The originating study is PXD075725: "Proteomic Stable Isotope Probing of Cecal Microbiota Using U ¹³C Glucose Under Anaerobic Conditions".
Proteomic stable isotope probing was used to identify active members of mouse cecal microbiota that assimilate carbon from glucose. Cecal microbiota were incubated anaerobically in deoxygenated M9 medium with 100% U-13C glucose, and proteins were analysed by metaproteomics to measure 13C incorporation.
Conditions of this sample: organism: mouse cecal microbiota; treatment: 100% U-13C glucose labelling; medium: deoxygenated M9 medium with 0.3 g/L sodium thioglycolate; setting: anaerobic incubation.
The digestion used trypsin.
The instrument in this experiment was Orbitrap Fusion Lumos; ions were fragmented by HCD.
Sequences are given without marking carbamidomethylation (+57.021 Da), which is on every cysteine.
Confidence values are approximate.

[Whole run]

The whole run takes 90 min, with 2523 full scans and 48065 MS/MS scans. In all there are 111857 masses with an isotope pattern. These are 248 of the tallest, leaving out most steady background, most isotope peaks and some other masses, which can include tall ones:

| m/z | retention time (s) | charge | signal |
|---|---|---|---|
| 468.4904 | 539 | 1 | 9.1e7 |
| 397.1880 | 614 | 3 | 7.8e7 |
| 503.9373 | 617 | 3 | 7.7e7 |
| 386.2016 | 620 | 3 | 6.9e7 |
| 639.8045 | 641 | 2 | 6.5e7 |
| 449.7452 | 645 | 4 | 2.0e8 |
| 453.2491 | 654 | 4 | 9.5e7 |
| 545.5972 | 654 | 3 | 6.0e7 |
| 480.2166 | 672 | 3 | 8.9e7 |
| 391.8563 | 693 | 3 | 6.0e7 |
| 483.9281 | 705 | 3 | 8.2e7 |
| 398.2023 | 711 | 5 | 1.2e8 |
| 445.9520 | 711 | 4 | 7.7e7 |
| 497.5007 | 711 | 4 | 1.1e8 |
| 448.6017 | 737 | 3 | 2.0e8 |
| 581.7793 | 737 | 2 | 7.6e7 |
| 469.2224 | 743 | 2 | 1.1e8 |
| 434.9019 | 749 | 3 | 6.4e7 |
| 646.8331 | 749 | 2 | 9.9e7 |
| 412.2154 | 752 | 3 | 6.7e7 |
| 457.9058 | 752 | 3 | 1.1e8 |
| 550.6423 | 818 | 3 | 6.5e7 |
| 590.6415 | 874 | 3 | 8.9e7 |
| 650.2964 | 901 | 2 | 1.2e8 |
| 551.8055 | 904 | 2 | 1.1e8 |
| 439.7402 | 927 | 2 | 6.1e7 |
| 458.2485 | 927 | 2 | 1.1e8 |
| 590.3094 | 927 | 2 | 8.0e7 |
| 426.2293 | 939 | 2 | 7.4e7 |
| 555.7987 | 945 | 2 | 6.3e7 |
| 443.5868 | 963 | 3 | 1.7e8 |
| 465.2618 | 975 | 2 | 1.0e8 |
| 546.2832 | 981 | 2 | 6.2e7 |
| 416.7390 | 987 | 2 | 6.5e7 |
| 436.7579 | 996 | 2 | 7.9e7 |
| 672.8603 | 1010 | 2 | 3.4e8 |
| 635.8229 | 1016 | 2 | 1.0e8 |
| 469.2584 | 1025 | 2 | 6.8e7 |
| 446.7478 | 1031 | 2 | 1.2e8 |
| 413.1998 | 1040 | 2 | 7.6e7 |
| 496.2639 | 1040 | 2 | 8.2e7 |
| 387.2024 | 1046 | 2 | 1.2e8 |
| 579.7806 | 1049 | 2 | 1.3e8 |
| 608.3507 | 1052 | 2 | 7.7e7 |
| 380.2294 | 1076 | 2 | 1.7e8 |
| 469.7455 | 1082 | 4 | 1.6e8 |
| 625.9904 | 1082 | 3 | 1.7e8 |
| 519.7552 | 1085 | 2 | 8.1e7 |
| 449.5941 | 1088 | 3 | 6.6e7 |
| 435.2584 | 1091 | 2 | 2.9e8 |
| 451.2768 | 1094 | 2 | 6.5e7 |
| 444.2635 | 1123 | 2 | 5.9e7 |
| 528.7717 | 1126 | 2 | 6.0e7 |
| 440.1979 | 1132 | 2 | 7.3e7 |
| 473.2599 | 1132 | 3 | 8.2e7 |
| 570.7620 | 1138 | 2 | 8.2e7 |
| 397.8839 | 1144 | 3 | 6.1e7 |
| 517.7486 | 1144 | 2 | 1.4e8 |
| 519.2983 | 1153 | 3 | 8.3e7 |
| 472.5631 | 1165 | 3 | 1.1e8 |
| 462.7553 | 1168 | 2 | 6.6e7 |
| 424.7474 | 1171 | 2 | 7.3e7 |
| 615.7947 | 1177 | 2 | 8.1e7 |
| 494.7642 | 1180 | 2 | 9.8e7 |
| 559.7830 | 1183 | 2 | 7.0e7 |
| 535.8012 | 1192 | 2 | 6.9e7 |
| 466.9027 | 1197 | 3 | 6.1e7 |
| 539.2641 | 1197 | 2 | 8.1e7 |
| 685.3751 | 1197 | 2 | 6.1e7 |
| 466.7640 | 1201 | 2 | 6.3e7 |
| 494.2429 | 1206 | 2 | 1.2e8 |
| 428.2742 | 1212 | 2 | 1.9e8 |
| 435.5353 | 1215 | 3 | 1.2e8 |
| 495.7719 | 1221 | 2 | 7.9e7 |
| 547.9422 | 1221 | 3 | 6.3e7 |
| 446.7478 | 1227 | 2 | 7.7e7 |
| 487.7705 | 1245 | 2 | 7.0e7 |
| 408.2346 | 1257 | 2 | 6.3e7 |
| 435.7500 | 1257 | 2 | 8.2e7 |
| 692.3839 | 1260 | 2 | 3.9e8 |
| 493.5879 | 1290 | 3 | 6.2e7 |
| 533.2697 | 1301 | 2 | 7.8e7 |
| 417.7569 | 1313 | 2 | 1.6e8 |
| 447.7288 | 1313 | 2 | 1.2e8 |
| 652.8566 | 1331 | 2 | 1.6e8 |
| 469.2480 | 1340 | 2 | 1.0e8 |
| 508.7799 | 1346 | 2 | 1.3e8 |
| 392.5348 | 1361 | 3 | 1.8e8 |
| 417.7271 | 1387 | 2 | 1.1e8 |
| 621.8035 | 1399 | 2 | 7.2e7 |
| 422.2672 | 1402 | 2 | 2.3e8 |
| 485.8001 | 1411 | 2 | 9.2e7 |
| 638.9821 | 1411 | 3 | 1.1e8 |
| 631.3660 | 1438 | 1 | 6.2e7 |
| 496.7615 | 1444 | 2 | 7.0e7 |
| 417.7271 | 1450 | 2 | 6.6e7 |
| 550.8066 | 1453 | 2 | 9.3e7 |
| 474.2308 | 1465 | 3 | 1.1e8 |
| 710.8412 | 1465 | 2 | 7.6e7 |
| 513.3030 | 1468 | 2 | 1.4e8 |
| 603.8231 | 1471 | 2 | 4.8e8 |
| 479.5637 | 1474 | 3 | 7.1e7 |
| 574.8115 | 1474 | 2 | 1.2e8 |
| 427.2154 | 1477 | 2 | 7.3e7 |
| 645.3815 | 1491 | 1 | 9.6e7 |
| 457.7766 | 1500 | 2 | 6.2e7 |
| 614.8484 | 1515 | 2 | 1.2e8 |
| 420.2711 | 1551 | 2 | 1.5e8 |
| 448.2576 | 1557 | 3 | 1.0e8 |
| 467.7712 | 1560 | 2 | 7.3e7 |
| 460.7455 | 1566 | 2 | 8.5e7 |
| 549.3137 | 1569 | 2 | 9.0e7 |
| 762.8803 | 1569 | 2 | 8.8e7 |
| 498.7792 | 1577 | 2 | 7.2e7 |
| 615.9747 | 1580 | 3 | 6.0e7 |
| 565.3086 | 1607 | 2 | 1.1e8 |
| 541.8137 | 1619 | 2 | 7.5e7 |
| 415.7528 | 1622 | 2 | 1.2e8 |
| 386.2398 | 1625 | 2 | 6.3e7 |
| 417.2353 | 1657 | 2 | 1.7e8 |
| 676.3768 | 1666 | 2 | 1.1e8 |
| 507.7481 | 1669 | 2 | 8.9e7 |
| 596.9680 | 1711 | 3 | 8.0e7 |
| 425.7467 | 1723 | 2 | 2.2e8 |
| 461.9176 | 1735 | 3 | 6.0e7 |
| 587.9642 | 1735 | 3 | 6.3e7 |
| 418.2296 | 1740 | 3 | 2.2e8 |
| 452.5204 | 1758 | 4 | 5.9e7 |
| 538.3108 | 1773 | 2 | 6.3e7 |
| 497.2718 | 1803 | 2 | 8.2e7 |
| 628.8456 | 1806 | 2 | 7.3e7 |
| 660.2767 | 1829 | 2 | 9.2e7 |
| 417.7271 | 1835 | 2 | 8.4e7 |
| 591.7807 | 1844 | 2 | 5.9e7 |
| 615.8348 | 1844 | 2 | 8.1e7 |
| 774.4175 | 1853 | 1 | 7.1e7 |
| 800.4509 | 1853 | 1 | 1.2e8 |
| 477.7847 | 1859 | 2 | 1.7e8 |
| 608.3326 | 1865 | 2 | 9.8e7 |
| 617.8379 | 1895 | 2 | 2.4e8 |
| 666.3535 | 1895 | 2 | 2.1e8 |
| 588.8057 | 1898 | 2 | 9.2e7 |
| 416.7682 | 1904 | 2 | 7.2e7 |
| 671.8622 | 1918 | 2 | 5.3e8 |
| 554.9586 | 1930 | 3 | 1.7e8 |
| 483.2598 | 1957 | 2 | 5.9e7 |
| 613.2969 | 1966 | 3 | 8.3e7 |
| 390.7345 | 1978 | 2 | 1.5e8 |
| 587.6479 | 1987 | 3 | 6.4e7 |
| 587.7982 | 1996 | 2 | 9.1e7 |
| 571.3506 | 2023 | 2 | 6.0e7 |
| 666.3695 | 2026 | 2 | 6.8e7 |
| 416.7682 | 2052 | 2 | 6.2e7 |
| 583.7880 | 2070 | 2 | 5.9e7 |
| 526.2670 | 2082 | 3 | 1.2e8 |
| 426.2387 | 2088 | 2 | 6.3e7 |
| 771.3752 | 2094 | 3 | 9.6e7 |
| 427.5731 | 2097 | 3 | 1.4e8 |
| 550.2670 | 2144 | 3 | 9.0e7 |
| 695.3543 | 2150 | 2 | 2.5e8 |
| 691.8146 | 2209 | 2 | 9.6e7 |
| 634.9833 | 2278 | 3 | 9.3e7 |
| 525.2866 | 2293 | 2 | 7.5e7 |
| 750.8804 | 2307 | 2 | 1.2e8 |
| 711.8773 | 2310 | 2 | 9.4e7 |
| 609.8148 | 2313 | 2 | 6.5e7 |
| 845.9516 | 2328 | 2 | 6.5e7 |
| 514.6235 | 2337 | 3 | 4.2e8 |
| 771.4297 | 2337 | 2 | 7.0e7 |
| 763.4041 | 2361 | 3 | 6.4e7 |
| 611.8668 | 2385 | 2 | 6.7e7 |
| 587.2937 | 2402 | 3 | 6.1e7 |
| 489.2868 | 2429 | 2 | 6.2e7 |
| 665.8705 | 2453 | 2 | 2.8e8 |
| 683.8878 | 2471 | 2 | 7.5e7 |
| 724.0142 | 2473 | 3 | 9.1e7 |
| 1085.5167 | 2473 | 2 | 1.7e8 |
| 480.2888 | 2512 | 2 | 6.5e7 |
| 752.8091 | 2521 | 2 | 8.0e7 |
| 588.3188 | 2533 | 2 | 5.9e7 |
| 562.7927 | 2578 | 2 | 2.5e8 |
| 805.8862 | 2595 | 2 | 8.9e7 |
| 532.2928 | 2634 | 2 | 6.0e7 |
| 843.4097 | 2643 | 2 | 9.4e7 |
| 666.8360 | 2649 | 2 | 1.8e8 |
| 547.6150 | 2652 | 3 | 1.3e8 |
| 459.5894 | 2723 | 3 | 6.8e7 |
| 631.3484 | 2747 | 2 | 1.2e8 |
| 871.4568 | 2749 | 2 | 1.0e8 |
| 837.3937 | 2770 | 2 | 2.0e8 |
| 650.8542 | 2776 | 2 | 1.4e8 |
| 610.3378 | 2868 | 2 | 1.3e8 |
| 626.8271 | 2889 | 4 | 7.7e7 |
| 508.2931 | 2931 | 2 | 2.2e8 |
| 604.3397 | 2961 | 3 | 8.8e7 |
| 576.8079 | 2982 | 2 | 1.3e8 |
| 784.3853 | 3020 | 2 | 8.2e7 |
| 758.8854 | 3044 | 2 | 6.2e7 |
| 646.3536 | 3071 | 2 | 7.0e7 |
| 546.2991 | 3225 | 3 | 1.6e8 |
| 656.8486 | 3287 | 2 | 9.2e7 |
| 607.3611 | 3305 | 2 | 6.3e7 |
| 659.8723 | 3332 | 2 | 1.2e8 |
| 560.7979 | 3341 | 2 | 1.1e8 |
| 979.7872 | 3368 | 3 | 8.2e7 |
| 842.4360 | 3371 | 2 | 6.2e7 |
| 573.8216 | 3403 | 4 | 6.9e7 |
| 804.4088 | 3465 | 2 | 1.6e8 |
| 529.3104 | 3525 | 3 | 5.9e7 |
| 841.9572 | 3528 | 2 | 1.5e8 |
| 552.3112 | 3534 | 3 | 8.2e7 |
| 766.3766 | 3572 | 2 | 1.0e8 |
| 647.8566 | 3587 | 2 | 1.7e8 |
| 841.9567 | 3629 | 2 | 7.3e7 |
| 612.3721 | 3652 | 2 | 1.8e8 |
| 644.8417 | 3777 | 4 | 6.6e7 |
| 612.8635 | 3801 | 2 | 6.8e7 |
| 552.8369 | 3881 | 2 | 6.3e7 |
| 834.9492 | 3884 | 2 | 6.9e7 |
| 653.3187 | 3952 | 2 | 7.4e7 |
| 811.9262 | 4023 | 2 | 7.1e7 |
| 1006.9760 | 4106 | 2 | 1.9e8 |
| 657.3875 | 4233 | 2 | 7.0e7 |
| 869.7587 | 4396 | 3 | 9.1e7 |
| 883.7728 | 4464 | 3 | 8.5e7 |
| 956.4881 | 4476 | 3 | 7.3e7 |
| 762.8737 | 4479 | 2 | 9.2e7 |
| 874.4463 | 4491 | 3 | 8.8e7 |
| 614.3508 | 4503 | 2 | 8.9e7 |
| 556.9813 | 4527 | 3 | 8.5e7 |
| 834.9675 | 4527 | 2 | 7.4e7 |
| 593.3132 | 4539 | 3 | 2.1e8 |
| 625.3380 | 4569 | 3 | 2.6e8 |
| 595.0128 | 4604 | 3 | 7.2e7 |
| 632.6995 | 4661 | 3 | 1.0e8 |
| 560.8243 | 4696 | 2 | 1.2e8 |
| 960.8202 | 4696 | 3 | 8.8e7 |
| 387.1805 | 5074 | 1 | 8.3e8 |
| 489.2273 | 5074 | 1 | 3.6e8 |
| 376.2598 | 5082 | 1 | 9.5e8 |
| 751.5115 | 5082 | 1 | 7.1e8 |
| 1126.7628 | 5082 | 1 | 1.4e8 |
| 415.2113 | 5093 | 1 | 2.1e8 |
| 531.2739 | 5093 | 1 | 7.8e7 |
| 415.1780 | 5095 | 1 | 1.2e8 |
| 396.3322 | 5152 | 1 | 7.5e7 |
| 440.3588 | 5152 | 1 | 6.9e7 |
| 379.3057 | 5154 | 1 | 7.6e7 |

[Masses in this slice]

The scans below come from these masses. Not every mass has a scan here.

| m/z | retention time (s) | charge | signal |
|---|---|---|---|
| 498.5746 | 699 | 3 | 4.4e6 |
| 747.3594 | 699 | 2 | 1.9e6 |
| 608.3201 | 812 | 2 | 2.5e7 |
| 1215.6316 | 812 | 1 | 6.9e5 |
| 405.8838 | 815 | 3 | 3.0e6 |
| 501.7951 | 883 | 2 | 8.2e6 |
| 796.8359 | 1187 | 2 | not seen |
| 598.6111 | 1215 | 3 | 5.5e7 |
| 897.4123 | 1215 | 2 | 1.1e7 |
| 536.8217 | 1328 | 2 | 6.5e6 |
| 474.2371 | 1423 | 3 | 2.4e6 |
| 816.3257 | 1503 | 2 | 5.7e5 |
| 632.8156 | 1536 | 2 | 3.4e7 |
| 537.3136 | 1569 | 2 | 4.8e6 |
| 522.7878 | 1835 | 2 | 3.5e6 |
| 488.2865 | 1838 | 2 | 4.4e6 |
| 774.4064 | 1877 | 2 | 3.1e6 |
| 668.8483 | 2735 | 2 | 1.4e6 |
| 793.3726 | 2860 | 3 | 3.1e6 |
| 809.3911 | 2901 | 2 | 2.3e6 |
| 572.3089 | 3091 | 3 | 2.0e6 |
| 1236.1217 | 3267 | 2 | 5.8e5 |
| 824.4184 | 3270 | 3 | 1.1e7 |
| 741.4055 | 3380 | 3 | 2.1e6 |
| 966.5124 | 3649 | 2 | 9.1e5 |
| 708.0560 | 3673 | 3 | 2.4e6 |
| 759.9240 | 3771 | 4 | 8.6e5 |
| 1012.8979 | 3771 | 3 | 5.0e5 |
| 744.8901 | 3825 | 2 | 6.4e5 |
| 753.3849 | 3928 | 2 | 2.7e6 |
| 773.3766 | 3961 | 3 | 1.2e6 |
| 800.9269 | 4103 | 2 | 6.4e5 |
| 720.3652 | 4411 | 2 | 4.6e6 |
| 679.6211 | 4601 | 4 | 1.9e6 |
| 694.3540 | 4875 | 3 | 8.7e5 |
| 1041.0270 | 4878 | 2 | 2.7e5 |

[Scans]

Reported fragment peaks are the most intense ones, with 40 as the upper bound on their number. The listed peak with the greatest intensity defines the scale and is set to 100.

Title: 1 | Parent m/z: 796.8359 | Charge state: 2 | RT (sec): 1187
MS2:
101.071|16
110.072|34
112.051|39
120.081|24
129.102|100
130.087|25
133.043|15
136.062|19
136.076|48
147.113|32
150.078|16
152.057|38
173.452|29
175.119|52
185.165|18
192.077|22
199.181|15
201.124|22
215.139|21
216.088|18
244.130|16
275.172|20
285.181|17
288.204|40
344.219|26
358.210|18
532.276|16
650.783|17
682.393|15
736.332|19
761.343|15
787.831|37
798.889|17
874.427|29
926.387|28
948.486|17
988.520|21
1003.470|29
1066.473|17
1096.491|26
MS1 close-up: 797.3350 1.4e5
Proposed sequence: EYCHEINDDELR
ID confidence: 99%
Fragment ions: 110.072 imm. H, 133.043 imm. C(cam), 136.076 imm. Y, 175.119 y1, 288.204 y2, 532.276 y4, 650.783 y10++, 761.343 y6, 787.831 parent-H2O++, 874.427 y7, 1003.470 y8

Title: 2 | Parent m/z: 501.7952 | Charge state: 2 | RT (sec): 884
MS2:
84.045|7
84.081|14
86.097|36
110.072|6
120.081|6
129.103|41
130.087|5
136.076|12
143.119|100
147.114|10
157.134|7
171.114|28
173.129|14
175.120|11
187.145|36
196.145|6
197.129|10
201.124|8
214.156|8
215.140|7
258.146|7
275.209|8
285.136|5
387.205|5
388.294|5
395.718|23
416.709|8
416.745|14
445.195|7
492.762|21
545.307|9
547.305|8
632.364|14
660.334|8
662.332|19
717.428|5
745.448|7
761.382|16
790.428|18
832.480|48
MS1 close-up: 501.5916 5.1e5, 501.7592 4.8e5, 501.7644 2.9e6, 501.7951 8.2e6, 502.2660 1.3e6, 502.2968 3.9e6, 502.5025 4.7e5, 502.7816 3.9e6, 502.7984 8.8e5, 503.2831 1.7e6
Proposed sequence: AVSIEDIKK
ID confidence: 99%
Fragment ions: 84.045 imm. E-H2O, 84.081 imm. K-NH3, 86.097 imm. L/I, 129.103 y1-H2O, 130.087 y1-NH3, 143.119 a2, 147.114 y1, 171.114 b2, 173.129 SI-CO internal, 201.124 SI internal, 258.146 b3, 275.209 y2, 388.294 y3, 416.745 y7++, 445.195 SIED internal, 632.364 y5, 745.448 y6, 832.480 y7

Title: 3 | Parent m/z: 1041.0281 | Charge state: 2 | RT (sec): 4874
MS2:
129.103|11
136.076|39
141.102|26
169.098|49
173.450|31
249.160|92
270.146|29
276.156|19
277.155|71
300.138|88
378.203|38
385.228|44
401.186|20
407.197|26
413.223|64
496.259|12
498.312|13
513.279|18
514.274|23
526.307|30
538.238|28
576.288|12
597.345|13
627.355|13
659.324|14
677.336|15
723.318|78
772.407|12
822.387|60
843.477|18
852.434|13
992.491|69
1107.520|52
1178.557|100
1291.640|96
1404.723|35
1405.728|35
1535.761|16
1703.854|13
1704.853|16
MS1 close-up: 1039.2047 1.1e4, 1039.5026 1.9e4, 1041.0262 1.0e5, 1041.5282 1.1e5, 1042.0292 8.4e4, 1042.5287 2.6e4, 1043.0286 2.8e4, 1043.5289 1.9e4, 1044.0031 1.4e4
Proposed sequence: YLTPAMILADGIVGQMMEK
ID confidence: 99%
Fragment ions: 129.103 y1-H2O, 136.076 imm. Y, 141.102 PA-CO internal, 169.098 PA internal, 249.160 a2, 270.146 TPA internal, 276.156 y2, 277.155 b2, 300.138 PAM internal, 378.203 b3, 401.186 TPAM internal, 407.197 y3, 413.223 PAMI internal, 526.307 PAMIL internal, 538.238 y4, 597.345 PAMILA internal, 659.324 b6-H2O, 677.336 b6, 723.318 y6, 772.407 b7-H2O, 822.387 y7, 852.434 y16++, 992.491 y9, 1107.520 y10, 1178.557 y11, 1291.640 y12, 1404.723 y13, 1405.728 y13 iso1, 1535.761 y14, 1703.854 y16, 1704.853 y16 iso1

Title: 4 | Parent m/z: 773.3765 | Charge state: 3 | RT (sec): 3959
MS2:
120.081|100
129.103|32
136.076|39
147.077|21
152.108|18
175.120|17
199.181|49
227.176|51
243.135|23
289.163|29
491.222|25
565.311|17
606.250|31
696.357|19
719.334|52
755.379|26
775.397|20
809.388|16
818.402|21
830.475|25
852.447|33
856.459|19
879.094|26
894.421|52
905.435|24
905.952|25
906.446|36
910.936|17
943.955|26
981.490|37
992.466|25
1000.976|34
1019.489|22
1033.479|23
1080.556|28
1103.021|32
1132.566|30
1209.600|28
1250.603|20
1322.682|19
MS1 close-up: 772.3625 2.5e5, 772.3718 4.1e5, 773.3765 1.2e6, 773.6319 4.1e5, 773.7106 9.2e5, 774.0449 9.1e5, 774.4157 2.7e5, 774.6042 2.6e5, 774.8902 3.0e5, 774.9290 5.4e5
Proposed sequence: LGFNVNELHFNQSVLDSDNR
ID confidence: 99%
Fragment ions: 120.081 imm. F, 175.120 y1, 243.135 EL internal, 289.163 y2, 491.222 y4, 606.250 y5, 719.334 y6, 818.402 y7, 894.421 y15++, 905.435 y8, 905.952 b16-NH3++, 906.446 b16-NH3++ iso1, 943.955 y16++, 992.466 y17-NH3++, 1000.976 y17++, 1103.021 y19++

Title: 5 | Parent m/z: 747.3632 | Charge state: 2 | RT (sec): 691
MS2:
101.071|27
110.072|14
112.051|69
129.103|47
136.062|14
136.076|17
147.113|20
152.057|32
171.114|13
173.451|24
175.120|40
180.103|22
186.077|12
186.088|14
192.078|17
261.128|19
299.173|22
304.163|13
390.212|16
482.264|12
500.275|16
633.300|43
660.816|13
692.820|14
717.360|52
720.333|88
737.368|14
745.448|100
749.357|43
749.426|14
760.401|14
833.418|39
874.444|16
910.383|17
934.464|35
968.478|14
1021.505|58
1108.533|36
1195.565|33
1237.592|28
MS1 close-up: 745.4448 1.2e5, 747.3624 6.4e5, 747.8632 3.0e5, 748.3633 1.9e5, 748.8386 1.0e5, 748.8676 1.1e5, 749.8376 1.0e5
Proposed sequence: LGQSSSTLSGGESQR
ID confidence: 99%
Fragment ions: 101.071 imm. Q, 171.114 b2, 175.120 y1, 299.173 b3, 390.212 y3, 633.300 y6, 720.333 y7, 833.418 y8, 934.464 y9, 1021.505 y10, 1108.533 y11, 1195.565 y12

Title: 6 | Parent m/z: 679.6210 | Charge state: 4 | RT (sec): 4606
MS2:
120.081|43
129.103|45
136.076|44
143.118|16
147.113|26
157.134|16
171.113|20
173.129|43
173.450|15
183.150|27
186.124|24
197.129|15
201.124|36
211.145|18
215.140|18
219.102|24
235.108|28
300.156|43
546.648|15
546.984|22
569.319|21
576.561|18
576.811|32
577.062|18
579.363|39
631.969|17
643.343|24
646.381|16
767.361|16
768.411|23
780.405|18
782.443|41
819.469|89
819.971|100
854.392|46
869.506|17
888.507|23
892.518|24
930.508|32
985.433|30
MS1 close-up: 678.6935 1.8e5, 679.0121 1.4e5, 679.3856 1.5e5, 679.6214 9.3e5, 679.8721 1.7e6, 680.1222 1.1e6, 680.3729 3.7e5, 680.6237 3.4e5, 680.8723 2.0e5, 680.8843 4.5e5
Proposed sequence: IGSPVLKLDPDKIVGVVMSDSFDGVK
ID confidence: 60%
Fragment ions: 120.081 imm. F, 129.103 y1-H2O, 143.118 a2, 147.113 y1, 171.113 b2, 767.361 y7, 854.392 y8, 985.433 y9

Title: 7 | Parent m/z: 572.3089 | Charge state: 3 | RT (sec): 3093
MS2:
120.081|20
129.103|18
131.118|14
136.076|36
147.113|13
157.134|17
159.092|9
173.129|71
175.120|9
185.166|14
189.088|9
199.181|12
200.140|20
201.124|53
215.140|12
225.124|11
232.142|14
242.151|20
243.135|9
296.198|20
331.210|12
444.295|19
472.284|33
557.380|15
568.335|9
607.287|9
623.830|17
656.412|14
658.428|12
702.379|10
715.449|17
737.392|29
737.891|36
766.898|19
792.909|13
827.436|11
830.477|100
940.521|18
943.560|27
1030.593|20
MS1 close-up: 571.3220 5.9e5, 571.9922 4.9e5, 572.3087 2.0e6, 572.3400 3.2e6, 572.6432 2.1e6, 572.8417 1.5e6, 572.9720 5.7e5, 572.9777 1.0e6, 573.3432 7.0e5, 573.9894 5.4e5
Proposed sequence: LQNILDDATNKWGVK
ID confidence: 60%
Fragment ions: 129.103 y1-H2O, 147.113 y1, 159.092 imm. W, 225.124 b2-NH3, 242.151 b2, 623.830 y11++, 737.392 y13++, 737.891 y13++ iso1, 792.909 y14-NH3++

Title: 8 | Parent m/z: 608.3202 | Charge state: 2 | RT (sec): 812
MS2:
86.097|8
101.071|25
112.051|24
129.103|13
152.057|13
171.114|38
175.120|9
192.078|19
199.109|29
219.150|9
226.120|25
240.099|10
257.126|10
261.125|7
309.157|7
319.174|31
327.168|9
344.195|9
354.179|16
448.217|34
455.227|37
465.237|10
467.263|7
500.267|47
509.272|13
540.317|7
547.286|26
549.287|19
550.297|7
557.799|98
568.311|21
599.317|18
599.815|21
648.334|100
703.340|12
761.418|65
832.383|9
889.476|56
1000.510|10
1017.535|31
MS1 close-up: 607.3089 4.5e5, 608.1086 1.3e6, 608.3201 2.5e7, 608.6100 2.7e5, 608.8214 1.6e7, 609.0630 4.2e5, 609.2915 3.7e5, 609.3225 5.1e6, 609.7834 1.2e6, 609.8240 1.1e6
Proposed sequence: TPQQITVEGSR
ID confidence: 99%
Fragment ions: 86.097 imm. L/I, 101.071 imm. Q, 171.114 a2, 175.120 y1, 199.109 b2, 226.120 PQ internal, 257.126 QQ internal, 309.157 b3-H2O, 319.174 y3, 327.168 b3, 354.179 PQQ internal, 448.217 y4, 455.227 b4, 467.263 PQQI internal, 500.267 y9-H2O++, 509.272 y9++, 540.317 a5, 547.286 y5, 549.287 y10-NH3++, 550.297 b5-H2O, 557.799 y10++, 568.311 b5, 599.317 parent-H2O++, 599.815 parent-NH3++, 648.334 y6, 761.418 y7, 889.476 y8, 1000.510 y9-NH3, 1017.535 y9

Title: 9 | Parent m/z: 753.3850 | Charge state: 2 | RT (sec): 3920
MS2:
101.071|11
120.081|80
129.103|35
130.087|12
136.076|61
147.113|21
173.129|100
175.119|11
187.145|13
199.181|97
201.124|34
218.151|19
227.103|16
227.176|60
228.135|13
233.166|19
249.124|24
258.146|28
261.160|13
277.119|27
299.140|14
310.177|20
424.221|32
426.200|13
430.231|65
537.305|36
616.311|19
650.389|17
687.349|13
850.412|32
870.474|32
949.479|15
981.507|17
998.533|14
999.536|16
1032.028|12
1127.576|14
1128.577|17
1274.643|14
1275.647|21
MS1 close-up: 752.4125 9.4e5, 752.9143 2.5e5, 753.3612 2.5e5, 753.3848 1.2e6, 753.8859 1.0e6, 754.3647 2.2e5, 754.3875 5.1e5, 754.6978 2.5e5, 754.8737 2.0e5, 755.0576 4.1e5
Proposed sequence: SLGADLVYAWPDAK
ID confidence: 99%
Fragment ions: 129.103 y1-H2O, 130.087 y1-NH3, 136.076 imm. Y, 147.113 y1, 173.129 a2, 201.124 b2, 218.151 y2, 258.146 b3, 426.200 b5-H2O, 430.231 y4, 616.311 y5, 687.349 y6, 850.412 y7, 949.479 y8

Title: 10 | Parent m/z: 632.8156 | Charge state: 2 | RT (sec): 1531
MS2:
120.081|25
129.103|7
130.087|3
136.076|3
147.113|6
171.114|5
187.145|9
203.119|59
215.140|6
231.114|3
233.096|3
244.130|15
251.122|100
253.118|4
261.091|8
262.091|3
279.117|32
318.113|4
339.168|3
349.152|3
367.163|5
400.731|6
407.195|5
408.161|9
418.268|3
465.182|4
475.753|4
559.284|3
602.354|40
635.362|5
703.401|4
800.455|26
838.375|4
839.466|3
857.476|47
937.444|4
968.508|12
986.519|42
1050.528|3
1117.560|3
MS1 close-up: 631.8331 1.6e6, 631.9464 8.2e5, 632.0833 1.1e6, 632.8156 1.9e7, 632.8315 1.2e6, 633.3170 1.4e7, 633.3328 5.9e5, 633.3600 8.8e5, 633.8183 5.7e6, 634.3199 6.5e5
Proposed sequence: FMEGPTPSGTIK
ID confidence: 99%
Fragment ions: 120.081 imm. F, 129.103 y1-H2O, 130.087 y1-NH3, 147.113 y1, 187.145 TI-CO internal, 215.140 TI internal, 233.096 ME-CO internal, 251.122 a2, 261.091 ME internal, 279.117 b2, 318.113 MEG internal, 400.731 y8++, 408.161 b3, 418.268 y4, 465.182 b4, 559.284 y11++, 602.354 y6, 703.401 y7, 800.455 y8, 839.466 y9-H2O, 857.476 y9, 968.508 y10-H2O, 986.519 y10, 1117.560 y11

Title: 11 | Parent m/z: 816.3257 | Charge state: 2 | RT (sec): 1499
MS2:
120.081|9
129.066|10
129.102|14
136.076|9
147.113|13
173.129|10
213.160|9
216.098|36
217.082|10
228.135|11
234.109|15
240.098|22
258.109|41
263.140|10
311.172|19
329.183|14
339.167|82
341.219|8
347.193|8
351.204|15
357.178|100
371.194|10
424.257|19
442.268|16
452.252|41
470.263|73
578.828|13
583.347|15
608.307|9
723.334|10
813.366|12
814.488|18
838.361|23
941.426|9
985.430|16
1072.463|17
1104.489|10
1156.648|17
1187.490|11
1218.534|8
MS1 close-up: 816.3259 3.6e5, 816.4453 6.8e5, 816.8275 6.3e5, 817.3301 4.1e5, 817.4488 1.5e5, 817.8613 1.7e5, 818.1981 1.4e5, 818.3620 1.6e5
Proposed sequence: TNNDDSFDDEQGFK
ID confidence: 99%
Fragment ions: 120.081 imm. F, 129.102 y1-H2O, 147.113 y1, 216.098 b2, 351.204 y3, 608.307 y5, 723.334 y6, 838.361 y7, 985.430 y8, 1072.463 y9, 1187.490 y10

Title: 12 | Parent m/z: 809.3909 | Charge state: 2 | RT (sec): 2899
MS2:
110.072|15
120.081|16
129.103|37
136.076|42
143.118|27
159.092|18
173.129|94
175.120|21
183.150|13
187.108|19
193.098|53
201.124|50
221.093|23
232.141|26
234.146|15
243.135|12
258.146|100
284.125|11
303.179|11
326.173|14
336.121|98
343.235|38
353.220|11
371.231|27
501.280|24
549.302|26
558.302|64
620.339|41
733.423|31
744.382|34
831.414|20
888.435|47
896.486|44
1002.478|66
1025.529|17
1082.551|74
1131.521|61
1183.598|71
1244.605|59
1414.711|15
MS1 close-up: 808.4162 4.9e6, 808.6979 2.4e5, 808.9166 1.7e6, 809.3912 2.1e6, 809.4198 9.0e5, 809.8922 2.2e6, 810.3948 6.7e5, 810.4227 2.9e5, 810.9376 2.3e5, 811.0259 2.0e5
Proposed sequence: GYDVTGEYLASSSLR
ID confidence: 99%
Fragment ions: 136.076 imm. Y, 175.120 y1, 193.098 a2, 221.093 b2, 336.121 b3, 549.302 y5, 620.339 y6, 733.423 y7, 896.486 y8, 1025.529 y9, 1082.551 y10, 1183.598 y11
Probably mixed in: TVGILENGSWGPTAGR/2 at m/z 807.92, with 201.124 b2, 232.141 y2, 258.146 b3, 303.179 y3, 371.231 b4, 501.280 y5, 558.302 y6, 744.382 y7, 831.414 y8, 888.435 y9, 1002.478 y10, 1131.521 y11, 1244.605 y12, 1414.711 y14

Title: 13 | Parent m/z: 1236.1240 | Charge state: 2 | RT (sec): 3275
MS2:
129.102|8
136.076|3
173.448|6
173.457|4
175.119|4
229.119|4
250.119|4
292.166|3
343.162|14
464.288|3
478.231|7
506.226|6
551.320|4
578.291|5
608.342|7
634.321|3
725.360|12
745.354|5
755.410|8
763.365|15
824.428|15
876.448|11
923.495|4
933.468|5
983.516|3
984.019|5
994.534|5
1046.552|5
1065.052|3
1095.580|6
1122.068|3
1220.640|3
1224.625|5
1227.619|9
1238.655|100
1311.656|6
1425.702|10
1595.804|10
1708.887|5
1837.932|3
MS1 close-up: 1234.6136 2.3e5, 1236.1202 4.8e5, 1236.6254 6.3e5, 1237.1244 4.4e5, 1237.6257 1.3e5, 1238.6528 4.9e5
Proposed sequence: VENYKELGLNSETAVVFNTTSR
ID confidence: 99%
Fragment ions: 136.076 imm. Y, 175.119 y1, 229.119 b2, 292.166 YK internal, 343.162 b3, 478.231 a4, 506.226 b4, 578.291 y5, 634.321 b5, 725.360 y6, 745.354 b6-H2O, 763.365 b6, 824.428 y7, 876.448 b7, 923.495 y8, 933.468 b8, 983.516 y18++, 984.019 y18++ iso1, 994.534 y9, 1046.552 b9, 1065.052 y19++, 1095.580 y10, 1122.068 y20++, 1224.625 y11, 1227.619 parent-NH3++, 1311.656 y12, 1425.702 y13, 1595.804 y15, 1708.887 y16, 1837.932 y17

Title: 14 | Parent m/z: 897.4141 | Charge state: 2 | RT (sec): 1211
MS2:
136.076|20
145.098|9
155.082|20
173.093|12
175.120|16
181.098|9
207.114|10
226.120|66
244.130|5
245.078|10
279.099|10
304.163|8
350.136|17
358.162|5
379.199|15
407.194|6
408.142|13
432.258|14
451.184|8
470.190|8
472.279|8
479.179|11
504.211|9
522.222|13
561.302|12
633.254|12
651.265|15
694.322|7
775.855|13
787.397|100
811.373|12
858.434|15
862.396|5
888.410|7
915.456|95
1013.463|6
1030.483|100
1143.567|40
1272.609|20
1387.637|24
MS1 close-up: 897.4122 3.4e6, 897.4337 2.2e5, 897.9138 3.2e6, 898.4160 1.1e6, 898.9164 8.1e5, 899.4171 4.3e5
Proposed sequence: ATAYDEIDGAPEEKER
ID confidence: 99%
Fragment ions: 136.076 imm. Y, 145.098 a2, 155.082 b2-H2O, 173.093 b2, 175.120 y1, 226.120 b3-H2O, 244.130 b3, 245.078 DE internal, 279.099 YD internal, 304.163 y2, 350.136 AYD internal, 358.162 DEI internal, 379.199 a4, 407.194 b4, 408.142 YDE internal, 432.258 y3, 451.184 TAYD internal, 479.179 AYDE internal, 504.211 b5-H2O, 522.222 b5, 561.302 y4, 633.254 b6-H2O, 651.265 b6, 694.322 y12++, 775.855 y13++, 787.397 y6, 811.373 y14++, 858.434 y7, 888.410 parent-H2O++, 915.456 y8, 1013.463 y9-NH3, 1030.483 y9, 1143.567 y10, 1272.609 y11, 1387.637 y12

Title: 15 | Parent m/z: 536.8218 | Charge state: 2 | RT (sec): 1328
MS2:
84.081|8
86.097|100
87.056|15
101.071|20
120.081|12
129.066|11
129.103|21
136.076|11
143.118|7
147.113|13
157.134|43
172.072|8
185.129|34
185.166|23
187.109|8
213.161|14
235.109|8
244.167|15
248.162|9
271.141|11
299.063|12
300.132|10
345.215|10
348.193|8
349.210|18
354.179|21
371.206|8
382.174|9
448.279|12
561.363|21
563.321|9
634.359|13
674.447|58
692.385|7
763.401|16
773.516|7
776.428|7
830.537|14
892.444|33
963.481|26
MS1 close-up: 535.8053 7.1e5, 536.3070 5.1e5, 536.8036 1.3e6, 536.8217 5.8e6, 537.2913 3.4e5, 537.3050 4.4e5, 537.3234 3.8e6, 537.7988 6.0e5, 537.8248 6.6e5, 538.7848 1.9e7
Proposed sequence: AGNGVILVTTK
ID confidence: 45%
Competing matches: GANGVILVTTK, 45%
Fragment ions (best match): 84.081 imm. K-NH3, 86.097 imm. L/I, 87.056 imm. N, 101.071 a2, 129.066 b2, 129.103 y1-H2O, 147.113 y1, 172.072 GN internal, 185.166 VI-CO internal, 213.161 VI internal, 248.162 y2, 271.141 NGV internal, 300.132 b4, 349.210 y3, 382.174 b5-NH3, 448.279 y4, 561.363 y5, 674.447 y6, 773.516 y7, 830.537 y8

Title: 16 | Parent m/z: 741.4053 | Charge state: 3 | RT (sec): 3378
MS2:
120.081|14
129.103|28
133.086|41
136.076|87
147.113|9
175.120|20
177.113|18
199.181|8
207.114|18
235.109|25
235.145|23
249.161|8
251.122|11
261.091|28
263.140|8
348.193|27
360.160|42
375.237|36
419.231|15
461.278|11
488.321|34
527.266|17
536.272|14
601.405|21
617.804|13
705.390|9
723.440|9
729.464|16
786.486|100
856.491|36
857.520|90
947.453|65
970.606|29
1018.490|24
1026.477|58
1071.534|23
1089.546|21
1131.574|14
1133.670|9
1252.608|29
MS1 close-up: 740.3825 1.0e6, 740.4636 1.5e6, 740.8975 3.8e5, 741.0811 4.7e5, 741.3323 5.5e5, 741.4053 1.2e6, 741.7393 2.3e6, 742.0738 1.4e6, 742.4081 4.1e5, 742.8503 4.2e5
Proposed sequence: KVITDAGDSTTYLAGQIITVR
ID confidence: 90%
Fragment ions: 136.076 imm. Y, 175.120 y1, 348.193 YLA internal, 375.237 y3, 488.321 y4, 536.272 b11-H2O++, 601.405 y5, 617.804 b12-H2O++, 729.464 y6, 786.486 y7, 857.520 y8, 970.606 y9, 1071.534 b11-H2O, 1089.546 b11, 1133.670 y10, 1252.608 b12

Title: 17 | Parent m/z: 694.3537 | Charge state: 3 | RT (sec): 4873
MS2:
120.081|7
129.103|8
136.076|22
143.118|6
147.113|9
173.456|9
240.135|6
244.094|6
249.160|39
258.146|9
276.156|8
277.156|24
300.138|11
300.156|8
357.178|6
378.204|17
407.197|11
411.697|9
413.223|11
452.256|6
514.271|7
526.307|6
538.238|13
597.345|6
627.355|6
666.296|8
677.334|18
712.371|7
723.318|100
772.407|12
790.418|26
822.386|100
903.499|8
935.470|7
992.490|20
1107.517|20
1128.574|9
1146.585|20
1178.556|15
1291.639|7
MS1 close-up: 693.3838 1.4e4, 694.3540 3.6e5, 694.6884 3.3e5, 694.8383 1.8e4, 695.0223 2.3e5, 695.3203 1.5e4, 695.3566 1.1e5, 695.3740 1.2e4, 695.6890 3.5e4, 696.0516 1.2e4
Same neutral mass as scan 3, in a different charge state and at about the same time. The peaks in common include that scan's y3, y4, y6, y7, y9, y10, y11 and y12.
Proposed sequence: YLTPAMILADGIVGQMMEK
ID confidence: 99%
Fragment ions: 129.103 y1-H2O, 136.076 imm. Y, 147.113 y1, 244.094 ADG internal, 249.160 a2, 258.146 y2-H2O, 276.156 y2, 277.156 b2, 300.138 PAM internal, 300.156 LAD internal, 357.178 LADG internal, 378.204 b3, 407.197 y3, 411.697 y7++, 413.223 PAMI internal, 526.307 PAMIL internal, 538.238 y4, 597.345 PAMILA internal, 666.296 y5, 677.334 b6, 723.318 y6, 772.407 b7-H2O, 790.418 b7, 822.386 y7, 903.499 b8, 935.470 y8, 992.490 y9, 1107.517 y10, 1128.574 b11-H2O, 1146.585 b11, 1178.556 y11, 1291.639 y12

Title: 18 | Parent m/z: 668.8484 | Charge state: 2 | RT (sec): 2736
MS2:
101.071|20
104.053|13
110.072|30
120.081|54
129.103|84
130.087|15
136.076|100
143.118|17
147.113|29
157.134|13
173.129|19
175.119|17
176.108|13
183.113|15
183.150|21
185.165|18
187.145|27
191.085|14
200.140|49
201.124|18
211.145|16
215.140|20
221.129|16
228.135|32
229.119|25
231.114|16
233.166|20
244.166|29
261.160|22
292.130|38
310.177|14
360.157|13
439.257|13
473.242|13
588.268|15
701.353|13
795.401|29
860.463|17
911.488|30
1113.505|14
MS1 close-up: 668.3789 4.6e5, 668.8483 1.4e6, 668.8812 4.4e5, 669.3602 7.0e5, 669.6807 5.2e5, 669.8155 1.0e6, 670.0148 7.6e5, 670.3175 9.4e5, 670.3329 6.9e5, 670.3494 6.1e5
Proposed sequence: FTEVLNTQWAK
ID confidence: 60%
Fragment ions: 101.071 imm. Q, 120.081 imm. F, 129.103 y1-H2O, 130.087 y1-NH3, 147.113 y1, 200.140 y2-H2O, 201.124 y2-NH3, 221.129 a2, 231.114 b2-H2O, 360.157 b3-H2O, 860.463 y7

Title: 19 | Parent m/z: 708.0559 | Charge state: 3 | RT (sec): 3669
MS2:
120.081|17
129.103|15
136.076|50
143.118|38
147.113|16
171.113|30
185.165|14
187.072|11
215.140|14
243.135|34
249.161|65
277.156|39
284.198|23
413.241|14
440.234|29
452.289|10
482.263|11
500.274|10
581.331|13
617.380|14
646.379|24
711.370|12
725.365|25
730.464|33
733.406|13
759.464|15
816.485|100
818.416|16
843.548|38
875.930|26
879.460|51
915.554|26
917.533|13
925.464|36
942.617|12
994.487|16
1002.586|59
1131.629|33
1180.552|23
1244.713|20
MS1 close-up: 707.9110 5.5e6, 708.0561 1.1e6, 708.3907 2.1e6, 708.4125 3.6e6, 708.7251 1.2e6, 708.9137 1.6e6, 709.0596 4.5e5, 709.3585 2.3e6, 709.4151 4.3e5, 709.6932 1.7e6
Proposed sequence: APHLVVILVGEDPASQSYVK
ID confidence: 90%
Fragment ions: 129.103 y1-H2O, 136.076 imm. Y, 147.113 y1, 440.234 y8++, 617.380 b6, 711.370 y6, 730.464 b7, 843.548 b8, 879.460 y8, 942.617 b9, 994.487 y9, 1180.552 y11
Probably mixed in: AVLESVGITDVLAK/2 at m/z 707.91, with 171.113 b2, 284.198 b3, 413.241 b4, 500.274 b5, 646.379 y6, 759.464 y7, 816.485 y8, 915.554 y9, 1002.586 y10, 1131.629 y11, 1244.713 y12

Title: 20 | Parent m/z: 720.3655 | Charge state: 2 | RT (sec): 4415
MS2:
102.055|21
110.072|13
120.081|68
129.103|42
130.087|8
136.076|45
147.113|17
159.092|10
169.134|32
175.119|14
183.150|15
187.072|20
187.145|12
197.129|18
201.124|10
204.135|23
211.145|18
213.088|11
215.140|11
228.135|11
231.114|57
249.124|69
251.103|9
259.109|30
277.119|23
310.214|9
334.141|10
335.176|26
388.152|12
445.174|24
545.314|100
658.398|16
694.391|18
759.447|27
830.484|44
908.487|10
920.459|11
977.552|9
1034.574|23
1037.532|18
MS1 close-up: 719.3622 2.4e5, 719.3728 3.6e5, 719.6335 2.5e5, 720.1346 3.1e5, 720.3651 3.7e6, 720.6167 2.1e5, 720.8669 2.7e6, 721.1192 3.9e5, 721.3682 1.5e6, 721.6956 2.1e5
Proposed sequence: EFEGFATLPLMGK
ID confidence: 99%
Fragment ions: 102.055 a1, 120.081 imm. F, 129.103 y1-H2O, 130.087 y1-NH3, 147.113 y1, 183.150 LP-CO internal, 187.072 EG internal, 187.145 TL-CO internal, 197.129 TL-H2O internal, 204.135 y2, 211.145 LP internal, 215.140 TL internal, 249.124 a2, 259.109 b2-H2O, 277.119 b2, 334.141 FEG internal, 335.176 y3, 388.152 b3-H2O, 445.174 b4-H2O, 545.314 y5, 658.398 y6, 759.447 y7, 830.484 y8, 977.552 y9, 1034.574 y10

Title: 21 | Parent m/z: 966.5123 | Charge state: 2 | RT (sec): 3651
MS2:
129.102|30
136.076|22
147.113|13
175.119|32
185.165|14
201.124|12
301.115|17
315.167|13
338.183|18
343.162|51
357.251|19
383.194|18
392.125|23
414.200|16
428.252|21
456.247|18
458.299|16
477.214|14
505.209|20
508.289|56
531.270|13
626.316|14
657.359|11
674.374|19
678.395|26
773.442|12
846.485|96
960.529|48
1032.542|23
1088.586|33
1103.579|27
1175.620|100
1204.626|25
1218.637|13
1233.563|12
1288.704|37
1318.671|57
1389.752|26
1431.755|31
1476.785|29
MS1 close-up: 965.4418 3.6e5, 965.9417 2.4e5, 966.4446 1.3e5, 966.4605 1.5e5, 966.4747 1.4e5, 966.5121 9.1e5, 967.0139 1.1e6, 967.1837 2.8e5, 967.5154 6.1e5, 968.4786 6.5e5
Proposed sequence: LGGDLSTLSQNPAGIGIYR
ID confidence: 99%
Fragment ions: 136.076 imm. Y, 175.119 y1, 201.124 LS internal, 315.167 a4, 338.183 y2, 343.162 b4, 428.252 a5, 456.247 b5, 508.289 y4, 626.316 b7-H2O, 678.395 y6, 846.485 y8, 960.529 y9, 1088.586 y10, 1175.620 y11, 1288.704 y12, 1389.752 y13, 1476.785 y14

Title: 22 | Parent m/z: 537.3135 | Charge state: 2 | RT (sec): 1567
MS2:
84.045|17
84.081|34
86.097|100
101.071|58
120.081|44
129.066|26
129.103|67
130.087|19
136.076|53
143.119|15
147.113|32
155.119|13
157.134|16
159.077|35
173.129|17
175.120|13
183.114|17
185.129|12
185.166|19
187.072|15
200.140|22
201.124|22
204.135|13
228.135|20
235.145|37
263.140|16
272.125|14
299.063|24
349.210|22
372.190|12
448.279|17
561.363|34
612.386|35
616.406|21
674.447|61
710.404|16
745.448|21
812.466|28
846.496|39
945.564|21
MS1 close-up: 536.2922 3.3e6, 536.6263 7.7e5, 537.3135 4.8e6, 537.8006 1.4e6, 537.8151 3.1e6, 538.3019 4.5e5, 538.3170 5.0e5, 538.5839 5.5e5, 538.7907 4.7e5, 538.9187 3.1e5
Proposed sequence: GAN[Deamidated]GVVLITTK
ID confidence: 60%
Fragment ions: 84.081 imm. K-NH3, 86.097 imm. L/I, 101.071 a2, 129.066 b2, 129.103 y1-H2O, 130.087 y1-NH3, 147.113 y1, 272.125 N[Deamidated]GV internal, 349.210 y3, 674.447 y6, 945.564 y9

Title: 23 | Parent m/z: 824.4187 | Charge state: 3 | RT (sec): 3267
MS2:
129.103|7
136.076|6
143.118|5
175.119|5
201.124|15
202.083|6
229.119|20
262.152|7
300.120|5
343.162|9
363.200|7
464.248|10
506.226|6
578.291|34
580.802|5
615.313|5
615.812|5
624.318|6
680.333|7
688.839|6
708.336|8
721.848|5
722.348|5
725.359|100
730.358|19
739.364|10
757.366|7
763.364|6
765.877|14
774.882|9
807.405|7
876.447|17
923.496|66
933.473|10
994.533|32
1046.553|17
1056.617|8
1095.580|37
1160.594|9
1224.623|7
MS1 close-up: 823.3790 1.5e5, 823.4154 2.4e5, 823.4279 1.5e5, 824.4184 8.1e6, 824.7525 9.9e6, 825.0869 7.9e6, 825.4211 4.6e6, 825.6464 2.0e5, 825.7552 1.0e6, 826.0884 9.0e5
The same neutral mass as scan 13, in a different charge state and at about the same time. Recurring here: that scan's b9, y1, y5, y6, y8, y9, y10 and y11.
Proposed sequence: VENYKELGLNSETAVVFNTTSR
ID confidence: 99%
Fragment ions: 136.076 imm. Y, 175.119 y1, 201.124 a2, 202.083 NS internal, 229.119 b2, 262.152 y2, 343.162 b3, 363.200 y3, 464.248 y4, 506.226 b4, 578.291 y5, 580.802 b10++, 615.313 b11-H2O++, 615.812 b11-H2O++ iso1, 624.318 b11++, 680.333 b12-NH3++, 688.839 b12++, 708.336 y6-NH3, 725.359 y6, 730.358 b13-H2O++, 739.364 b13++, 763.364 b6, 765.877 b14-H2O++, 774.882 b14++, 807.405 y7-NH3, 876.447 b7, 923.496 y8, 933.473 b8, 994.533 y9, 1046.553 b9, 1095.580 y10, 1160.594 b10, 1224.623 y11

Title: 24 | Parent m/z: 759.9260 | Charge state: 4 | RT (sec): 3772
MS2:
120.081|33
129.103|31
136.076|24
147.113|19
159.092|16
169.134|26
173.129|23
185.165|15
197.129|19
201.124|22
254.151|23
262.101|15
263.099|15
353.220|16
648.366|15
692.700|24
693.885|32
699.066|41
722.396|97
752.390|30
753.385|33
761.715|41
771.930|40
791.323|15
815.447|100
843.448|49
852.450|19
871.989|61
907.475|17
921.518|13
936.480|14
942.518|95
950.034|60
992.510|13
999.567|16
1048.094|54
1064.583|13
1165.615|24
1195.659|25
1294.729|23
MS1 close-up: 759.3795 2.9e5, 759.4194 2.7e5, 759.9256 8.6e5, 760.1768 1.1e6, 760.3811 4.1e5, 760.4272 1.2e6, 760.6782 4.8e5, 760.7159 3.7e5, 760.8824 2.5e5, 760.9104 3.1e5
Proposed sequence: KIEELTEVPVGVISVGPDRTQTVIISEK
ID confidence: 90%
Fragment ions: 129.103 y1-H2O, 147.113 y1, 169.134 VP-CO internal, 173.129 IS-CO internal, 197.129 VP internal, 201.124 IS internal, 254.151 PVG internal, 353.220 b3-H2O, 693.885 y12++, 699.066 y20+++, 722.396 y13++, 771.930 y14++, 815.447 y15++, 843.448 b7, 871.989 y16++, 921.518 y17++, 942.518 b8, 950.034 y18++, 999.567 y19++, 1048.094 y20++, 1195.659 b11, 1294.729 b12

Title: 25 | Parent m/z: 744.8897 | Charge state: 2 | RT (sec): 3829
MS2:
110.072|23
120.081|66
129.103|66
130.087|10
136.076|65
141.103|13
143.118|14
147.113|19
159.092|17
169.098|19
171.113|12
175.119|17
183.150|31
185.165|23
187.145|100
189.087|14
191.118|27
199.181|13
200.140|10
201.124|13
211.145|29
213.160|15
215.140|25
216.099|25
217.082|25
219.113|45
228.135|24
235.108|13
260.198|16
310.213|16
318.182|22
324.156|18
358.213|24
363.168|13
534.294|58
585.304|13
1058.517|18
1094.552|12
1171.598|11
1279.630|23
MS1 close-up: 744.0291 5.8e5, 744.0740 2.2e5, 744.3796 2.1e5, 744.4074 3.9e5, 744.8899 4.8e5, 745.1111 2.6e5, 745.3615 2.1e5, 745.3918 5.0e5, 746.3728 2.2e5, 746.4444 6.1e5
Proposed sequence: FAVLSDTAVFQYK
ID confidence: 90%
Fragment ions: 120.081 imm. F, 129.103 y1-H2O, 130.087 y1-NH3, 136.076 imm. Y, 147.113 y1, 191.118 a2, 219.113 b2, 318.182 b3, 585.304 y4, 1058.517 y9, 1171.598 y10

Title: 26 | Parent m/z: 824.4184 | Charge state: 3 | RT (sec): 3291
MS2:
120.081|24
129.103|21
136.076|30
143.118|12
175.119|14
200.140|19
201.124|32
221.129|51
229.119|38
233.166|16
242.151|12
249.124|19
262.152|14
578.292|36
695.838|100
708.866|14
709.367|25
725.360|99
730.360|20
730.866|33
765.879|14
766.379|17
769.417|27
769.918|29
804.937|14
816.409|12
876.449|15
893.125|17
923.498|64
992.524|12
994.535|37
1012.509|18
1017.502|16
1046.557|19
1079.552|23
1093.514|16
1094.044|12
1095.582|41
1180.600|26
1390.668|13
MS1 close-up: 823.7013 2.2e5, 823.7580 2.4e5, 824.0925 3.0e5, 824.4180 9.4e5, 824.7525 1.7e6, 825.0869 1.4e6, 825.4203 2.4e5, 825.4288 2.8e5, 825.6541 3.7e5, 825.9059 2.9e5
The same neutral mass as scan 13, at another charge and at about the same time. Recurring here: scan 13's b7, b9, y1, y5, y6, y8, y9 and y10.
Proposed sequence: VENYKELGLNSETAVVFNTTSR
ID confidence: 90%
Fragment ions: 120.081 imm. F, 136.076 imm. Y, 175.119 y1, 201.124 a2, 229.119 b2, 262.152 y2, 578.292 y5, 725.360 y6, 730.360 b13-H2O++, 730.866 b13-H2O++ iso1, 765.879 b14-H2O++, 766.379 b14-H2O++ iso1, 876.449 b7, 923.498 y8, 994.535 y9, 1046.557 b9, 1095.582 y10

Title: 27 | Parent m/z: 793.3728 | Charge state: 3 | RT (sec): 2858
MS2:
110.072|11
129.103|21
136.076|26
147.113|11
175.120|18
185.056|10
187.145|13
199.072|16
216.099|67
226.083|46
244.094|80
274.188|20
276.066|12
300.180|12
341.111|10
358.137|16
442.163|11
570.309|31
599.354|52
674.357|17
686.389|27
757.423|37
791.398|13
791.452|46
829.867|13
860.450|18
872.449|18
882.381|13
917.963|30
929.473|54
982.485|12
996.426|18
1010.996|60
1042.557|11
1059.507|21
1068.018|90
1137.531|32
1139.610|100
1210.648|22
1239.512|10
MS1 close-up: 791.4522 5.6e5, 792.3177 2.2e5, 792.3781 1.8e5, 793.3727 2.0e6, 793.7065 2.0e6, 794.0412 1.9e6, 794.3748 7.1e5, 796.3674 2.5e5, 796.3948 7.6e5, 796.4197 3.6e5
Proposed sequence: NENGEDMLQHAPLGDASPVEVR
ID confidence: 99%
Fragment ions: 110.072 imm. H, 175.120 y1, 216.099 a2, 226.083 b2-H2O, 244.094 b2, 274.188 y2, 300.180 y5++, 341.111 b3-NH3, 358.137 b3, 570.309 y11++, 599.354 y5, 674.357 y13++, 686.389 y6, 757.423 y7, 860.450 y16++, 872.449 y8, 917.963 y17++, 929.473 y9, 982.485 y18++, 1010.996 y19++, 1042.557 y10, 1059.507 y20-NH3++, 1068.018 y20++, 1139.610 y11, 1210.648 y12, 1239.512 b11

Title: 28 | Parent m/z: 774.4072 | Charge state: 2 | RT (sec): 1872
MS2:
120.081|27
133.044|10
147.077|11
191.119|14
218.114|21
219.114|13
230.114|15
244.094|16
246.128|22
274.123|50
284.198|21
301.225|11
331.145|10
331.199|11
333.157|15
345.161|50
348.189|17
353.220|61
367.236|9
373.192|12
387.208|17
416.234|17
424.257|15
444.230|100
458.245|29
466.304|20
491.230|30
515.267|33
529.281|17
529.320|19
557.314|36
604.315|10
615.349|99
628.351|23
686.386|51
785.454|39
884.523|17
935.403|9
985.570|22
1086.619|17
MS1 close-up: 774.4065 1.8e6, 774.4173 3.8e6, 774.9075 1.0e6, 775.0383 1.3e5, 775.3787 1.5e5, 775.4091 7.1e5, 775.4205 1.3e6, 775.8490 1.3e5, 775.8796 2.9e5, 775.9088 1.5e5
Proposed sequence: FANETTVVAPGINSK
ID confidence: 99%
Fragment ions: 120.081 imm. F, 191.119 a2, 219.114 b2, 333.157 b3, 348.189 y3, 367.236 VVAP internal, 615.349 y6, 686.386 y7, 785.454 y8, 884.523 y9, 985.570 y10, 1086.619 y11

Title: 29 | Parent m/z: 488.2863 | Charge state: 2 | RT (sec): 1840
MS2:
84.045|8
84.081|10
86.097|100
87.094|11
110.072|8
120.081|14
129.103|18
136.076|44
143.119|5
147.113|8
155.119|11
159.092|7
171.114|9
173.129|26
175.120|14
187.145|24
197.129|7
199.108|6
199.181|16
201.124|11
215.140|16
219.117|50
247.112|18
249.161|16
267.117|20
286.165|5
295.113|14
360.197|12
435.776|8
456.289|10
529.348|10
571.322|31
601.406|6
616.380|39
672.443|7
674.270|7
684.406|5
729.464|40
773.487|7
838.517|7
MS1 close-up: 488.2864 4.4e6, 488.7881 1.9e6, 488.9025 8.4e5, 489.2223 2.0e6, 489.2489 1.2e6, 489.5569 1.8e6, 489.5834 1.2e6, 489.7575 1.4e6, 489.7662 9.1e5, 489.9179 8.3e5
Proposed sequence: M[Oxidation]VISGALLR
ID confidence: 99%
Fragment ions: 86.097 imm. L/I, 173.129 IS-CO internal, 175.120 y1, 201.124 IS internal, 219.117 a2, 247.112 b2, 360.197 b3, 456.289 parent-CH4SO++, 529.348 y5, 616.380 y6, 729.464 y7

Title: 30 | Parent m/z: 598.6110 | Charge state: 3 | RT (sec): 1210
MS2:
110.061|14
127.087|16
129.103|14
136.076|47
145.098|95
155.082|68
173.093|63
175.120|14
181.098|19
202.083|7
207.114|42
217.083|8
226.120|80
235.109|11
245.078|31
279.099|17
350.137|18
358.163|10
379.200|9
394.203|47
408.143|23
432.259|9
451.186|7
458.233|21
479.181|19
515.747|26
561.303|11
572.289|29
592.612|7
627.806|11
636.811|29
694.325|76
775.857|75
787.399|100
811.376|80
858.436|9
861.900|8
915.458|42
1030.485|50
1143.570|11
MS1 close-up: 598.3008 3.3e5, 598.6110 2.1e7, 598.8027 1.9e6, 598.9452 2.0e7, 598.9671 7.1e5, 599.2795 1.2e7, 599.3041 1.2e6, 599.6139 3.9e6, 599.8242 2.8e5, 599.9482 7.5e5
The same neutral mass as scan 14, in a different charge state and at about the same time. Recurring here: that scan's y6, y7, y8, y9, y10, y12++, y13++ and y14++.
Proposed sequence: ATAYDEIDGAPEEKER
ID confidence: 99%
Fragment ions: 136.076 imm. Y, 145.098 a2, 155.082 b2-H2O, 173.093 b2, 175.120 y1, 207.114 AY-CO internal, 217.083 DE-CO internal, 226.120 b3-H2O, 235.109 AY internal, 245.078 DE internal, 279.099 YD internal, 350.137 AYD internal, 358.163 DEI internal, 394.203 y6++, 408.143 YDE internal, 432.259 y3, 451.186 TAYD internal, 458.233 y8++, 479.181 AYDE internal, 515.747 y9++, 561.303 y4, 572.289 y10++, 592.612 parent-H2O+++, 627.806 y11-H2O++, 636.811 y11++, 694.325 y12++, 775.857 y13++, 787.399 y6, 811.376 y14++, 858.436 y7, 861.900 y15++, 915.458 y8, 1030.485 y9, 1143.570 y10

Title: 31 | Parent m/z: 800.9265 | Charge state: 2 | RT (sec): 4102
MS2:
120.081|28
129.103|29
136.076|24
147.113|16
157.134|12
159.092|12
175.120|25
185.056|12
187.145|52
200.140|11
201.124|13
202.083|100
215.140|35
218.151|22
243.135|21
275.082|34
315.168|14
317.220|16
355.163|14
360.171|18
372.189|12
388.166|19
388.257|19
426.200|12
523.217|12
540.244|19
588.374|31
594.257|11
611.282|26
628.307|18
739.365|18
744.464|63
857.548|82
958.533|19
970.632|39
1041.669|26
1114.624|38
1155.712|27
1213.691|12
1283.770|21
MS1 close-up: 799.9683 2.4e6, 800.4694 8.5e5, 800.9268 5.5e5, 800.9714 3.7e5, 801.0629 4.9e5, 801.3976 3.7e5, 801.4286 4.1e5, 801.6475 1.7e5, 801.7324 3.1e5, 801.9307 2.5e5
Proposed sequence: CGGLVGVLQDNSILR
ID confidence: 90%
Fragment ions: 175.120 y1, 275.082 b3, 360.171 a4, 388.166 b4, 958.533 y8, 1114.624 y10, 1213.691 y11
Probably mixed in: SNLGANAILGVSLAVAK/2 at m/z 799.47, with 147.113 y1, 202.083 b2, 218.151 y2, 315.168 b3, 317.220 y3, 372.189 b4, 388.257 y4, 588.374 y6, 628.307 b7, 744.464 y8, 857.548 y9, 970.632 y10, 1041.669 y11, 1155.712 y12, 1283.770 y14

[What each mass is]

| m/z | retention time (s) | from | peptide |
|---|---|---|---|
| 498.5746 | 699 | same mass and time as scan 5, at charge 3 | LGQSSSTLSGGESQR |
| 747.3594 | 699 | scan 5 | LGQSSSTLSGGESQR |
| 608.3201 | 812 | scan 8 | TPQQITVEGSR |
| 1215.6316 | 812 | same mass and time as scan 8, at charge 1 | TPQQITVEGSR |
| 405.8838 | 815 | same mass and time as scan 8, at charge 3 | TPQQITVEGSR |
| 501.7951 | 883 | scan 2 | AVSIEDIKK |
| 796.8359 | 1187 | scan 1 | EYCHEINDDELR |
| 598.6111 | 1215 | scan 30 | ATAYDEIDGAPEEKER |
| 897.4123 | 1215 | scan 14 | ATAYDEIDGAPEEKER |
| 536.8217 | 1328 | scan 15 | AGNGVILVTTK (only a guess) |
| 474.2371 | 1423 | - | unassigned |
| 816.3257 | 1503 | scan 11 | TNNDDSFDDEQGFK |
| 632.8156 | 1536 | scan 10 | FMEGPTPSGTIK |
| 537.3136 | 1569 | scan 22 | GAN[Deamidated]GVVLITTK (uncertain) |
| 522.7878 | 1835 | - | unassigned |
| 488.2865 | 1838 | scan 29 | M[Oxidation]VISGALLR |
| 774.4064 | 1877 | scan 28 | FANETTVVAPGINSK |
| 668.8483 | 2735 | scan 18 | FTEVLNTQWAK (uncertain) |
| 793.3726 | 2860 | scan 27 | NENGEDMLQHAPLGDASPVEVR |
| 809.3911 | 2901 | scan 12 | GYDVTGEYLASSSLR |
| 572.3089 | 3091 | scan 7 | LQNILDDATNKWGVK (uncertain) |
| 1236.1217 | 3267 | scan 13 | VENYKELGLNSETAVVFNTTSR |
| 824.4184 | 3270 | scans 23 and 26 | VENYKELGLNSETAVVFNTTSR |
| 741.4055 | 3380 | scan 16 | KVITDAGDSTTYLAGQIITVR |
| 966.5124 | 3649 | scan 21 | LGGDLSTLSQNPAGIGIYR |
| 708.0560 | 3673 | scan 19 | APHLVVILVGEDPASQSYVK |
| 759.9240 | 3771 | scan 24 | KIEELTEVPVGVISVGPDRTQTVIISEK |
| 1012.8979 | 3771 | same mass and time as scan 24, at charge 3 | KIEELTEVPVGVISVGPDRTQTVIISEK |
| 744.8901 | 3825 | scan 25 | FAVLSDTAVFQYK |
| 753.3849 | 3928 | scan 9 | SLGADLVYAWPDAK |
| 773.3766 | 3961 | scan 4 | LGFNVNELHFNQSVLDSDNR |
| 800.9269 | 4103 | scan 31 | CGGLVGVLQDNSILR |
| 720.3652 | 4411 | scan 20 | EFEGFATLPLMGK |
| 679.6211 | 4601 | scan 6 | IGSPVLKLDPDKIVGVVMSDSFDGVK (uncertain) |
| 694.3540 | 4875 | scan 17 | YLTPAMILADGIVGQMMEK |
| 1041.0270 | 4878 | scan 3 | YLTPAMILADGIVGQMMEK |